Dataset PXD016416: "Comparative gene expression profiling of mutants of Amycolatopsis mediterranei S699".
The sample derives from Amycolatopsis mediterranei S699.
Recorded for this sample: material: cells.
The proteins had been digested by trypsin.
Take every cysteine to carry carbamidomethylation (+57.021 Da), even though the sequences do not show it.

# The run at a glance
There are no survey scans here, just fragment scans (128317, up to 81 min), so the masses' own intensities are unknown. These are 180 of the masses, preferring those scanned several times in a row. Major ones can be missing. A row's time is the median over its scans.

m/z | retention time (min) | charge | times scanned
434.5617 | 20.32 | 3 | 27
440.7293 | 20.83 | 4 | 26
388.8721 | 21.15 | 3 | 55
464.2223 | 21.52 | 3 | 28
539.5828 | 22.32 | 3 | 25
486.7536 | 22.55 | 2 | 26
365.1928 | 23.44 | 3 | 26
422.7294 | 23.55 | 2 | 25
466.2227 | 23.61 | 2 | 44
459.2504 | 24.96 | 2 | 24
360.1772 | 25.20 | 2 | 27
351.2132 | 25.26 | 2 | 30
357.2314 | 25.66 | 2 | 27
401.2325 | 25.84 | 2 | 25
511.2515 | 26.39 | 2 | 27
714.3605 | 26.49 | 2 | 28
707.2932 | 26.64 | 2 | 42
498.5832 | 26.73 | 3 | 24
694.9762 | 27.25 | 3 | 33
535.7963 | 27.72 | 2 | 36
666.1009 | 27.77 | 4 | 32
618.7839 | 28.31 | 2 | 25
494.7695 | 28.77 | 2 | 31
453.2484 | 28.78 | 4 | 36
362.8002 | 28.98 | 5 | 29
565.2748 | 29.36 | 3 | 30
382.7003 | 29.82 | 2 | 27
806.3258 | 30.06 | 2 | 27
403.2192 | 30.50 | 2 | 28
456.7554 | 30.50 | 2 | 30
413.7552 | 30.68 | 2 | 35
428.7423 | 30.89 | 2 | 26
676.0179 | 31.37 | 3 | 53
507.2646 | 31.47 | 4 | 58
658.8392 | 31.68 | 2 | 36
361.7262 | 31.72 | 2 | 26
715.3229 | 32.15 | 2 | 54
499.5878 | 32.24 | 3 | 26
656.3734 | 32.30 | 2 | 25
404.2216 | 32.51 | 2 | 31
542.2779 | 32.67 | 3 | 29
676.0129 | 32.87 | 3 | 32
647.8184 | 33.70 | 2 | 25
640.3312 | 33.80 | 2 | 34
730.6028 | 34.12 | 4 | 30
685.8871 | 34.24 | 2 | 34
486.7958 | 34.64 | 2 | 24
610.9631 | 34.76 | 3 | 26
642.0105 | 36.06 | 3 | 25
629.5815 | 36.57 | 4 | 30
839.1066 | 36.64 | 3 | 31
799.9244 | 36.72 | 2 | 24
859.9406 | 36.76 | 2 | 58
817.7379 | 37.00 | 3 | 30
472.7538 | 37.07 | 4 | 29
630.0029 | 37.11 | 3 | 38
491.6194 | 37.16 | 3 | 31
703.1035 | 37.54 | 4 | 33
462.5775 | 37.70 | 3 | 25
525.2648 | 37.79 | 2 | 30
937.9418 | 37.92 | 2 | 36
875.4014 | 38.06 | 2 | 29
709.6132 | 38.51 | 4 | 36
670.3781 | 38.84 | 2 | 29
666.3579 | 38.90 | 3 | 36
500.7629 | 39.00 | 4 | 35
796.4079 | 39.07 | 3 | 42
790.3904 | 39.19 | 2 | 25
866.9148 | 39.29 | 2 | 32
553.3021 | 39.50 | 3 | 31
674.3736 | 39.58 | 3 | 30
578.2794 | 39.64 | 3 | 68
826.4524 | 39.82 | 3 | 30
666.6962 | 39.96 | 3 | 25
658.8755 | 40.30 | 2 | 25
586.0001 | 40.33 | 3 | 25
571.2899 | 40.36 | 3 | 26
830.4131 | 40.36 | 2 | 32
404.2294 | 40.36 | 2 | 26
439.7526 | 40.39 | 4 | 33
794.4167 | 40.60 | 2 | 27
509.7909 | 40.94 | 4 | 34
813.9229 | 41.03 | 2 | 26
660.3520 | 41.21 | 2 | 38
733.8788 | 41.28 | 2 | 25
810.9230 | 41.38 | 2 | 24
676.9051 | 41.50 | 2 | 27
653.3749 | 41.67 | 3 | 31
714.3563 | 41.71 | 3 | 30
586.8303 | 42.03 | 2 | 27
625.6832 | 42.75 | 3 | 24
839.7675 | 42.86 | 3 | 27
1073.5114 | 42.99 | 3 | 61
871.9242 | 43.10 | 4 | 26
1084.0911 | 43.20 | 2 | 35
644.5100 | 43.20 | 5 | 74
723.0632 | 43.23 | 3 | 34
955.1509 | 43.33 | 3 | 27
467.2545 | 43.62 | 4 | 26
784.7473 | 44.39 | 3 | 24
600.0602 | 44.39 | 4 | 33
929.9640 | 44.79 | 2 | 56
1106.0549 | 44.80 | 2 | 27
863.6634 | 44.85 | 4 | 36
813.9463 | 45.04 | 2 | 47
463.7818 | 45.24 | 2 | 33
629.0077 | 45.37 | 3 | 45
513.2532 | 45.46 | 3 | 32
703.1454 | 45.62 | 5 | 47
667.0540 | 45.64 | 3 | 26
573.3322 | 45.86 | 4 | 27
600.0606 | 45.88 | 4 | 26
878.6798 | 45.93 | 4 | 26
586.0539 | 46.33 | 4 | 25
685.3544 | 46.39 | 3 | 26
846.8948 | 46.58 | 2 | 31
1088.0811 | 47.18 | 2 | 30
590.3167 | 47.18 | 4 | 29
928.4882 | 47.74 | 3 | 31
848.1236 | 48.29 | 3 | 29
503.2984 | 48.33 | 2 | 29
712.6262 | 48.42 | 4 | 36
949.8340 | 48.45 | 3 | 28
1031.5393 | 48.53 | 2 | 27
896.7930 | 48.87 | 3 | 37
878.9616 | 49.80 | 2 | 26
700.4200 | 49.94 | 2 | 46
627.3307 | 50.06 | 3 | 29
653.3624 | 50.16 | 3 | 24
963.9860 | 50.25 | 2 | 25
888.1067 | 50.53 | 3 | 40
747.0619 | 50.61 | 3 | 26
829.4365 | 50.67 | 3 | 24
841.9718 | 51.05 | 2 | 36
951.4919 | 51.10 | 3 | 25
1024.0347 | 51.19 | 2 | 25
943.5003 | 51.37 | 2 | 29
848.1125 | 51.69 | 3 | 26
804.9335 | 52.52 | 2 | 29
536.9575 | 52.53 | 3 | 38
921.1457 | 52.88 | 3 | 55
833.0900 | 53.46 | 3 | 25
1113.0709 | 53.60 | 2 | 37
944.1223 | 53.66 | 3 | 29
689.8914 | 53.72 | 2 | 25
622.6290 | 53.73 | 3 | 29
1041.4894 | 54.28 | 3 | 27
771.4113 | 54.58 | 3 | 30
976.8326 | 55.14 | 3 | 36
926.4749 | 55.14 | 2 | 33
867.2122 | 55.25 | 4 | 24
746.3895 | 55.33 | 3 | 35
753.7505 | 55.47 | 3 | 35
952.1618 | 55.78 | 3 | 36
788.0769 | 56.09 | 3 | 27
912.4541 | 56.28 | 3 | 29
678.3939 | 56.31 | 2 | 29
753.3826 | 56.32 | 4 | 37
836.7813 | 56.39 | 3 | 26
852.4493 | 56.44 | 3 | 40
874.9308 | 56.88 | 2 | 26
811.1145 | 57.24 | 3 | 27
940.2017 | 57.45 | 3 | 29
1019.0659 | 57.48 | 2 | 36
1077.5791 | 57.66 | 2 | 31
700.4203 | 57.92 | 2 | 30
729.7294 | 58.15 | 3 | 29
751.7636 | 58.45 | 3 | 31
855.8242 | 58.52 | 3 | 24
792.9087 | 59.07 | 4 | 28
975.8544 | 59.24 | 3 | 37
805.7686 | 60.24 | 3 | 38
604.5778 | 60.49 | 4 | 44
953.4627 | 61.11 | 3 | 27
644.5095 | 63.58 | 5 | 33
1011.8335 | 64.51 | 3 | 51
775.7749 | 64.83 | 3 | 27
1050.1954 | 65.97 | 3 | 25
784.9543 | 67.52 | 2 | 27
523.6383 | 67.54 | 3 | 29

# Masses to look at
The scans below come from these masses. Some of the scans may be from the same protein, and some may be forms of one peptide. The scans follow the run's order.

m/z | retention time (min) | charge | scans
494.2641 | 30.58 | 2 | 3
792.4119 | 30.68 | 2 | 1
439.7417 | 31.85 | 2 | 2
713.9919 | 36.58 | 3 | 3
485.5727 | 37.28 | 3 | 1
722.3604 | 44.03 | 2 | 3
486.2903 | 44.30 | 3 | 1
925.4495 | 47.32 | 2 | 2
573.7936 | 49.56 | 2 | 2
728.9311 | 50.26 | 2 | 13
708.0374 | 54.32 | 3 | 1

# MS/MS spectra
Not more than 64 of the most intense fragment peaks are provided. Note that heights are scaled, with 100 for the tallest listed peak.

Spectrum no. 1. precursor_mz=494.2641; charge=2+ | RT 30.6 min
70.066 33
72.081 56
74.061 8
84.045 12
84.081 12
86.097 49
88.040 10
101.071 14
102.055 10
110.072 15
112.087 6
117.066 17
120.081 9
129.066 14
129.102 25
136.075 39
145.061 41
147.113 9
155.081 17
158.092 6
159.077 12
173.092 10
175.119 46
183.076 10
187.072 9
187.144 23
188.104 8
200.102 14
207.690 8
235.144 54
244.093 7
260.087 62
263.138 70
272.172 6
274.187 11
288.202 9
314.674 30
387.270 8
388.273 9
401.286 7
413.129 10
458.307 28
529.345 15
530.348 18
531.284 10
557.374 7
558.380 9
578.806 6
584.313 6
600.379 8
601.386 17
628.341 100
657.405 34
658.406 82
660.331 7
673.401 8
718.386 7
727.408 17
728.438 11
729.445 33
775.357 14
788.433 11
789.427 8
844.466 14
Annotation: 84.045 (immonium Q-NH3), 86.097 (immonium L/I), 88.040 (immonium D), 101.071 (immonium Q), 112.087 (immonium R-NH3), 117.066 (a2), 145.061 (b2), 158.092 (y1-NH3), 175.119 (y1), 200.102 (internal-AGA), 244.093 (internal-GDA), 260.087 (b3), 288.202 (y2), 401.286 (y3), 529.345 (y4), 600.379 (y5), 657.405 (y6), 728.438 (y7)
Hits:
* SGDAGAQLLR 99%
Protein: Imidazole glycerol phosphate synthase subunit HisH (hisH, A0A9R0NUF4)

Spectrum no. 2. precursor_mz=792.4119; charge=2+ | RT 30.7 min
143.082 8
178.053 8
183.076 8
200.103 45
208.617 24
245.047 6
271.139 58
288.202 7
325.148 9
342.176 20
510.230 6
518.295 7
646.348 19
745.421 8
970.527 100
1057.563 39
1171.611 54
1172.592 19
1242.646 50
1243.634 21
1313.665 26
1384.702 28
Annotation: 143.082 (internal-AA), 183.076 (b2-NH3), 200.103 (b2), 271.139 (b3), 288.202 (y2), 325.148 (b4-NH3), 342.176 (b4), 510.230 (b6-NH3), 518.295 (y4), 646.348 (y5), 745.421 (y6), 970.527 (y8), 1057.563 (y9), 1171.611 (y10), 1242.646 (y11), 1313.665 (y12), 1384.702 (y13)
Hits:
* AQAAANSPQVQTELR 99%
Protein: histidine kinase (RAM_42790, A0A9R0UDM3)

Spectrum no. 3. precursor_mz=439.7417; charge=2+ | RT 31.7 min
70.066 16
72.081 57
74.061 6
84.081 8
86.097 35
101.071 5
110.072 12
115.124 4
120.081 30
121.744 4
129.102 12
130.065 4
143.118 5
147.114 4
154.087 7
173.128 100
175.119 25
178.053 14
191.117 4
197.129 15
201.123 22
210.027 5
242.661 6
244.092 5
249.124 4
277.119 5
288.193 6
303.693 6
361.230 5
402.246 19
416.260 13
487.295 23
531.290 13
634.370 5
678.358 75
Annotation: 72.081 (immonium V), 74.061 (a1), 101.071 (immonium Q), 120.081 (immonium F), 173.128 (a2), 175.119 (y1), 201.123 (b2), 249.124 (internal-FE-CO), 277.119 (internal-FE), 402.246 (y3), 531.290 (y4), 678.358 (y5)
Hits:
* TVFEVQR 70%
Protein: Protease (RAM_10340, A0A9R0U7F2), if the peptide is right

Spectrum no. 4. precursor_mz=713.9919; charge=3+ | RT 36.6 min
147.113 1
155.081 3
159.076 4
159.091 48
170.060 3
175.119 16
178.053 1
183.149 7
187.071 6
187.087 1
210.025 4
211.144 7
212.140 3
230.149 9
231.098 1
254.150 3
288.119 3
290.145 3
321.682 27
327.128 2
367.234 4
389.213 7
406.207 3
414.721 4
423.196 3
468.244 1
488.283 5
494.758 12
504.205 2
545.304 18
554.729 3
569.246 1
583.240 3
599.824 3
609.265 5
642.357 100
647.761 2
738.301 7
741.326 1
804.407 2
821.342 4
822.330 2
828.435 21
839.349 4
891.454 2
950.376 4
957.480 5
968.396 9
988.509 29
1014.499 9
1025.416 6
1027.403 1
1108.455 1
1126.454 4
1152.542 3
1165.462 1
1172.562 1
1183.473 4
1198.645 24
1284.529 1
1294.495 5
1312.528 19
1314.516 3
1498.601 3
Annotation: 155.081 (internal-PG), 159.076 (internal-GT), 159.091 (immonium W), 175.119 (y1), 187.071 (internal-GE), 231.098 (internal-ET), 254.150 (internal-PGV), 288.119 (internal-TEG), 290.145 (y2), 321.682 (y6^2), 389.213 (y3), 406.207 (y7-NH3^2), 414.721 (y7^2), 423.196 (b4), 468.244 (internal-PGVVD), 488.283 (y4), 504.205 (b10-H2O^2), 545.304 (y5), 554.729 (b11-H2O^2), 583.240 (b12-H2O^2), 609.265 (b6), 642.357 (y6), 647.761 (b13-H2O^2), 738.301 (b7), 821.342 (b8-H2O), 828.435 (y7), 839.349 (b8), 950.376 (b9-H2O), 957.480 (y8), 968.396 (b9), 1014.499 (y9), 1025.416 (b10), 1108.455 (b11-H2O), 1126.454 (b11), 1165.462 (b12-H2O), 1172.562 (y11), 1183.473 (b12), 1284.529 (a13), 1312.528 (b13), 1498.601 (b14)
Hits:
* GVEHGEETEGTGEWPGVVDR 99%
Protein: Imidazole glycerol phosphate synthase subunit HisH (hisH, A0A9R0NUF4)

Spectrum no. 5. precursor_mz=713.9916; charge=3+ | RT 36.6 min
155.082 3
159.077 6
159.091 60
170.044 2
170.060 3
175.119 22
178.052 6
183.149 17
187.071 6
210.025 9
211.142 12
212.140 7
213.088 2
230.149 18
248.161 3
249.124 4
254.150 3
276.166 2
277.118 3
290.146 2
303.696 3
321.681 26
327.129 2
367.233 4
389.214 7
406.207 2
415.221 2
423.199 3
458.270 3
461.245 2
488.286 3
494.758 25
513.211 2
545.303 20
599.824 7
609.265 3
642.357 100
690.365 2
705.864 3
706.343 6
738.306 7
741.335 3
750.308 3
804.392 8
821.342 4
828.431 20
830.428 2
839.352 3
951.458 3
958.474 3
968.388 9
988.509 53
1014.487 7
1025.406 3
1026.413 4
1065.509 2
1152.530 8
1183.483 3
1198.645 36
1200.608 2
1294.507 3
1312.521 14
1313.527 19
Same precursor as scan 4 and at about the same time. The peaks in common include that scan's y2, y3, y4, y5, y6, y6^2, y7 and y9.
Annotation: 155.082 (internal-PG), 159.077 (internal-GT), 159.091 (immonium W), 175.119 (y1), 187.071 (internal-GE), 254.150 (internal-PGV), 290.146 (y2), 321.681 (y6^2), 389.214 (y3), 406.207 (y7-NH3^2), 423.199 (b4), 488.286 (y4), 513.211 (b10^2), 545.303 (y5), 609.265 (b6), 642.357 (y6), 738.306 (b7), 821.342 (b8-H2O), 828.431 (y7), 839.352 (b8), 968.388 (b9), 1014.487 (y9), 1025.406 (b10), 1026.413 (b10 13C), 1183.483 (b12), 1294.507 (b13-H2O), 1312.521 (b13), 1313.527 (b13 13C)
Hits:
* GVEHGEETEGTGEWPGVVDR 98%
Protein: Imidazole glycerol phosphate synthase subunit HisH (hisH, A0A9R0NUF4)
Probably co-isolated: FESNFNTQATNR/2 at m/z 714.83, with 277.118 (b2), 461.245 (y4), 804.392 (y7), 951.458 (y8), 1065.509 (y9), 1152.530 (y10)

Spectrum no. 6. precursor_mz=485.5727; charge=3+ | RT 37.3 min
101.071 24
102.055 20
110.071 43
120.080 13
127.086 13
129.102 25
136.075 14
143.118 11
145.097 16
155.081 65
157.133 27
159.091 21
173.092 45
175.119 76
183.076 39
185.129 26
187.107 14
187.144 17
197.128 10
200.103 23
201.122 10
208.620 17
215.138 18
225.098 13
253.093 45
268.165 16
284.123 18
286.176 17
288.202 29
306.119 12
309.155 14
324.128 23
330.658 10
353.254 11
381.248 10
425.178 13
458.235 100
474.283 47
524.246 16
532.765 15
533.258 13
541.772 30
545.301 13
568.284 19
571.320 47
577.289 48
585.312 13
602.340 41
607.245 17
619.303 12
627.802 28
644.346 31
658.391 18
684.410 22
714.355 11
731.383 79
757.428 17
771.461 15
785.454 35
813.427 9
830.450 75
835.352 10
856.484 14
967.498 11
Annotation: 101.071 (immonium Q), 102.055 (a1), 110.071 (immonium H), 159.091 (immonium W), 173.092 (a2), 175.119 (y1), 183.076 (b2-H2O), 225.098 (internal-DH-CO), 253.093 (internal-DH), 284.123 (b3-H2O), 288.202 (y2), 324.128 (internal-ADH), 425.178 (internal-TADH), 474.283 (y3), 532.765 (y8-H2O^2), 533.258 (y8-NH3^2), 541.772 (y8^2), 568.284 (y9-H2O^2), 577.289 (y9^2), 585.312 (y4-NH3), 602.340 (y4), 607.245 (b6-H2O), 619.303 (y10-NH3^2), 714.355 (y5-NH3), 731.383 (y5), 813.427 (y6-NH3), 830.450 (y6), 835.352 (b8-H2O)
Hits:
* EATADHVEQWIR 99%
Protein: Nucleoside kinase, CMP and AMP kinase (RAM_02180, A0A9R0NQT4)
Probably co-isolated: LATLLPADR/2 at m/z 485.29, with 185.129 (b2), 286.176 (b3), 458.235 (y4), 571.320 (y5), 785.454 (y7), 856.484 (y8)

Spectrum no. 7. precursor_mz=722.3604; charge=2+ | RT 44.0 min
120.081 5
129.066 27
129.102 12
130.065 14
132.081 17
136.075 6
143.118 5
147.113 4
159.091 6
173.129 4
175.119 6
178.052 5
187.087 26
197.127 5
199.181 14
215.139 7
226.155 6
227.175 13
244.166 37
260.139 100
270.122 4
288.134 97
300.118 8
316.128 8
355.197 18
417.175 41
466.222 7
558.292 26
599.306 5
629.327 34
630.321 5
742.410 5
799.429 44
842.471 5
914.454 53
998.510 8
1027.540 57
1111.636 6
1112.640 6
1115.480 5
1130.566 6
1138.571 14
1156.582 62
Annotation: 129.066 (internal-AG), 129.102 (y1-H2O), 147.113 (y1), 159.091 (immonium W), 226.155 (y2-H2O), 244.166 (y2), 260.139 (a2), 270.122 (b2-H2O), 288.134 (b2), 316.128 (internal-WE), 355.197 (y3-H2O), 417.175 (b3), 558.292 (y5), 629.327 (y6), 742.410 (y7), 799.429 (y8), 914.454 (y9), 1027.540 (y10), 1138.571 (y11-H2O), 1156.582 (y11)
Hits:
* TWELDGLAGQEPK 99%
Protein: Imidazole glycerol phosphate synthase subunit HisH (hisH, A0A9R0NUF4)

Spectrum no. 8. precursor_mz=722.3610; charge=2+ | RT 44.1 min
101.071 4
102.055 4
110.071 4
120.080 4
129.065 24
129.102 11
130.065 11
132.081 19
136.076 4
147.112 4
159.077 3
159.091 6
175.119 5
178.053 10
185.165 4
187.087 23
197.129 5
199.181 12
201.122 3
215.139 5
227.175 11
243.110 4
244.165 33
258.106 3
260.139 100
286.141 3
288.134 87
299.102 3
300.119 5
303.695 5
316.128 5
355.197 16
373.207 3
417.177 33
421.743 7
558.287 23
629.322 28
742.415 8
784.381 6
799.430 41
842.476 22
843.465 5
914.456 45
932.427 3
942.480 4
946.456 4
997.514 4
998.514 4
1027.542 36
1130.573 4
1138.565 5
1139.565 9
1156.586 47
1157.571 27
The same precursor as scan 7 and at about the same time. Shared peaks include that scan's y2, y5, y6, y7, y8, y9, y10 and y11.
Annotation: 101.071 (immonium Q), 102.055 (immonium E), 129.065 (internal-AG), 129.102 (y1-H2O), 147.112 (y1), 159.091 (immonium W), 244.165 (y2), 258.106 (internal-QE), 260.139 (a2), 286.141 (internal-LDG), 288.134 (b2), 316.128 (internal-WE), 355.197 (y3-H2O), 373.207 (y3), 417.177 (b3), 558.287 (y5), 629.322 (y6), 742.415 (y7), 799.430 (y8), 914.456 (y9), 1027.542 (y10), 1138.565 (y11-H2O), 1139.565 (y11-NH3), 1156.586 (y11)
Hits:
* TWELDGLAGQEPK 99%
Protein: Imidazole glycerol phosphate synthase subunit HisH (hisH, A0A9R0NUF4)

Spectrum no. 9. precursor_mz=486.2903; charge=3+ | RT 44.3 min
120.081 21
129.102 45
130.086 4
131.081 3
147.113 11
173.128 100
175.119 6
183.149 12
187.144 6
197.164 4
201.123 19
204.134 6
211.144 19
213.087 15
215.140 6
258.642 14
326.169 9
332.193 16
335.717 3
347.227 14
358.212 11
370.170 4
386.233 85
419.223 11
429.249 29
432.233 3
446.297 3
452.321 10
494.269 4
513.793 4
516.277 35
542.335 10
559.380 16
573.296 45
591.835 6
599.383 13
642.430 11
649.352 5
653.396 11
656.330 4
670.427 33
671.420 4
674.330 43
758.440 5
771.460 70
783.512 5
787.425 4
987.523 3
Annotation: 120.081 (immonium F), 129.102 (y1-H2O), 130.086 (y1-NH3), 147.113 (y1), 204.134 (y2), 258.642 (y6^2), 332.193 (y4), 335.717 (b6^2), 358.212 (internal-PLF), 370.170 (internal-PSGAG), 419.223 (y5), 429.249 (internal-PLFA), 452.321 (b4), 494.269 (y11-H2O^2), 516.277 (y6), 542.335 (internal-PLFAL), 573.296 (y7), 599.383 (b5), 642.430 (a6), 653.396 (b6-NH3), 656.330 (y8-H2O), 670.427 (b6), 783.512 (b7), 787.425 (y9), 987.523 (y11-H2O)
Hits:
* KLPLFALTGPSGAGK 99%
Protein: Nucleoside kinase, CMP and AMP kinase (RAM_02180, A0A9R0NQT4)

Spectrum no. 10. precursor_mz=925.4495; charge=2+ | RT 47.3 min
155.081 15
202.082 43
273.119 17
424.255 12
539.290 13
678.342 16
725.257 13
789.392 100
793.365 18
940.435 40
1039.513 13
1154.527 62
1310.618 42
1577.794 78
Annotation: 155.081 (internal-PG), 202.082 (b2), 273.119 (b3), 424.255 (internal-PGLGV), 678.342 (y6), 789.392 (y15^2), 793.365 (y7), 940.435 (y8), 1039.513 (y9), 1154.527 (y10), 1310.618 (y12), 1577.794 (y15)
Hits:
* NSAPGLGVDVFDTTDVSR 90%
Protein: Nucleoside kinase, CMP and AMP kinase (RAM_02180, A0A9R0NQT4)

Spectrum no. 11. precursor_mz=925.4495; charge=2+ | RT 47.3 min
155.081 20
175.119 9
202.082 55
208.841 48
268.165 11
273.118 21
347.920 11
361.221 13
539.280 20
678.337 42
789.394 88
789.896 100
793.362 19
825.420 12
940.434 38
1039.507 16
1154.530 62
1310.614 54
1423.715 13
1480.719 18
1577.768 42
Same precursor as scan 10 and at about the same time. Recurring here: that scan's y6, y7, y8, y9, y10, y12, y15 and y15^2.
Annotation: 155.081 (internal-PG), 175.119 (y1), 202.082 (b2), 268.165 (internal-PGL), 273.118 (b3), 361.221 (y3), 539.280 (internal-PGLGVD), 678.337 (y6), 789.394 (y15^2), 789.896 (y15^2 13C), 793.362 (y7), 940.434 (y8), 1039.507 (y9), 1154.530 (y10), 1310.614 (y12), 1423.715 (y13), 1480.719 (y14), 1577.768 (y15)
Hits:
* NSAPGLGVDVFDTTDVSR 99%
Protein: Nucleoside kinase, CMP and AMP kinase (RAM_02180, A0A9R0NQT4)

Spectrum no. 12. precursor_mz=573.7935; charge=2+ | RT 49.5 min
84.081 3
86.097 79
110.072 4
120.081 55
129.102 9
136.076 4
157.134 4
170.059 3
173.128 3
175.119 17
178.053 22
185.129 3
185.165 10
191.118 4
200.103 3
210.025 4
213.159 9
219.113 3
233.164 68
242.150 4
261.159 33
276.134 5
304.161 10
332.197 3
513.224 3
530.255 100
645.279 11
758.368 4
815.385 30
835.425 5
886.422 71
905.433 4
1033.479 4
Annotation: 86.097 (immonium L/I), 120.081 (immonium F), 175.119 (y1), 191.118 (internal-FA-CO), 219.113 (internal-FA), 233.164 (a2), 242.150 (internal-AGL), 261.159 (b2), 276.134 (internal-FAG), 304.161 (y2), 332.197 (b3), 513.224 (y4-NH3), 530.255 (y4), 645.279 (y5), 758.368 (y6), 815.385 (y7), 886.422 (y8), 1033.479 (y9)
Hits:
* LFAGLDPEER 99%
Protein: Imidazole glycerol phosphate synthase subunit HisH (hisH, A0A9R0NUF4)

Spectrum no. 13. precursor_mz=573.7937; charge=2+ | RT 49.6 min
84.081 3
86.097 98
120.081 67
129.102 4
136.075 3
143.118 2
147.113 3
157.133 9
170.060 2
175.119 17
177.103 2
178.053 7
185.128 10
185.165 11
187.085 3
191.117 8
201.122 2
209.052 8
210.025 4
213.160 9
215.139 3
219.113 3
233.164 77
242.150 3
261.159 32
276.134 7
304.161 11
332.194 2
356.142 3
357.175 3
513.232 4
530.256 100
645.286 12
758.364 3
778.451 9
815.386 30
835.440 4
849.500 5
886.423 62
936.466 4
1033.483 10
Same precursor as scan 12 and at about the same time. The peaks in common include scan 12's y1, y2, y4, y5, y6, y7, y8 and y9.
Annotation: 86.097 (immonium L/I), 120.081 (immonium F), 175.119 (y1), 191.117 (internal-FA-CO), 219.113 (internal-FA), 233.164 (a2), 242.150 (internal-AGL), 261.159 (b2), 276.134 (internal-FAG), 304.161 (y2), 332.194 (b3), 356.142 (internal-PEE), 357.175 (internal-AGLD), 513.232 (y4-NH3), 530.256 (y4), 645.286 (y5), 758.364 (y6), 815.386 (y7), 886.423 (y8), 1033.483 (y9)
Hits:
* LFAGLDPEER 99%
Protein: Imidazole glycerol phosphate synthase subunit HisH (hisH, A0A9R0NUF4)

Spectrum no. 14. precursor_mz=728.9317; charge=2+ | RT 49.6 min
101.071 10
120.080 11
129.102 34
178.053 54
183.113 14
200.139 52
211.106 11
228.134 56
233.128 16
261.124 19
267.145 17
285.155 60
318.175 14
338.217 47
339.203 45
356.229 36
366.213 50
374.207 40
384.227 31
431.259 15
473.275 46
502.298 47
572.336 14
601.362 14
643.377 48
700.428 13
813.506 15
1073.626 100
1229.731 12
Annotation: 120.080 (immonium F), 129.102 (y1-H2O)
Hits:
* KLPLFALTGPSGAGK 60%
Protein: Nucleoside kinase, CMP and AMP kinase (RAM_02180, A0A9R0NQT4), if the peptide is right

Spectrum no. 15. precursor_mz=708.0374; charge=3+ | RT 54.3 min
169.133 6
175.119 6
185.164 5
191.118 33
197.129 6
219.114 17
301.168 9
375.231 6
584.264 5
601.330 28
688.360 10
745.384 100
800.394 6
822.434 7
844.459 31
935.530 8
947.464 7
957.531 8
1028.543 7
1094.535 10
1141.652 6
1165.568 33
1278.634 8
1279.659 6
Annotation: 175.119 (y1), 191.118 (a2), 219.114 (b2), 301.168 (y5^2), 375.231 (y3), 601.330 (y5), 688.360 (y6), 745.384 (y7), 844.459 (y8), 957.531 (y9), 1094.535 (b9), 1141.652 (y11), 1165.568 (b10), 1278.634 (b11)
Hits:
* AFFSDIHYLALVGSPESLR 99%
Protein: Nucleoside kinase, CMP and AMP kinase (RAM_02180, A0A9R0NQT4)

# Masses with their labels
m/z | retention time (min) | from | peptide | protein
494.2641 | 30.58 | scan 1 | SGDAGAQLLR | hisH
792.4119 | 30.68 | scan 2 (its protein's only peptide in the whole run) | AQAAANSPQVQTELR | histidine kinase (A0A9R0UDM3) (rests on one peptide)
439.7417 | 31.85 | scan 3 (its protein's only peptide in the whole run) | TVFEVQR (uncertain) | Protease (A0A9R0U7F2), if the peptide is right (rests on one peptide)
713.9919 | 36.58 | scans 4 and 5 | GVEHGEETEGTGEWPGVVDR | hisH
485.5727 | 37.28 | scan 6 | EATADHVEQWIR | Nucleoside kinase, CMP and AMP kinase (A0A9R0NQT4)
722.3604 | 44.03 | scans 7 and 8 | TWELDGLAGQEPK | hisH
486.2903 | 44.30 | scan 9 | KLPLFALTGPSGAGK | Nucleoside kinase, CMP and AMP kinase (A0A9R0NQT4)
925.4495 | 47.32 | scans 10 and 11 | NSAPGLGVDVFDTTDVSR | Nucleoside kinase, CMP and AMP kinase (A0A9R0NQT4)
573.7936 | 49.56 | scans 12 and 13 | LFAGLDPEER | hisH
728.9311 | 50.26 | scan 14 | KLPLFALTGPSGAGK (uncertain) | Nucleoside kinase, CMP and AMP kinase (A0A9R0NQT4), if the peptide is right
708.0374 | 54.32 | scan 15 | AFFSDIHYLALVGSPESLR | Nucleoside kinase, CMP and AMP kinase (A0A9R0NQT4)

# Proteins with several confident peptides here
- Scans 1, 4, 5, 7, 8, 12 and 13: 4 peptides of Imidazole glycerol phosphate synthase subunit HisH (hisH, A0A9R0NUF4). These scans cover residues 88-107, 129-138, 149-161 and 190-199 of its 205 residues.
- Scans 6, 9, 10, 11 and 15: 4 peptides of Nucleoside kinase, CMP and AMP kinase (RAM_02180, A0A9R0NQT4). These scans cover residues 38-52, 123-141 and 170-199 of its 203 residues. Scan 14 may belong here too.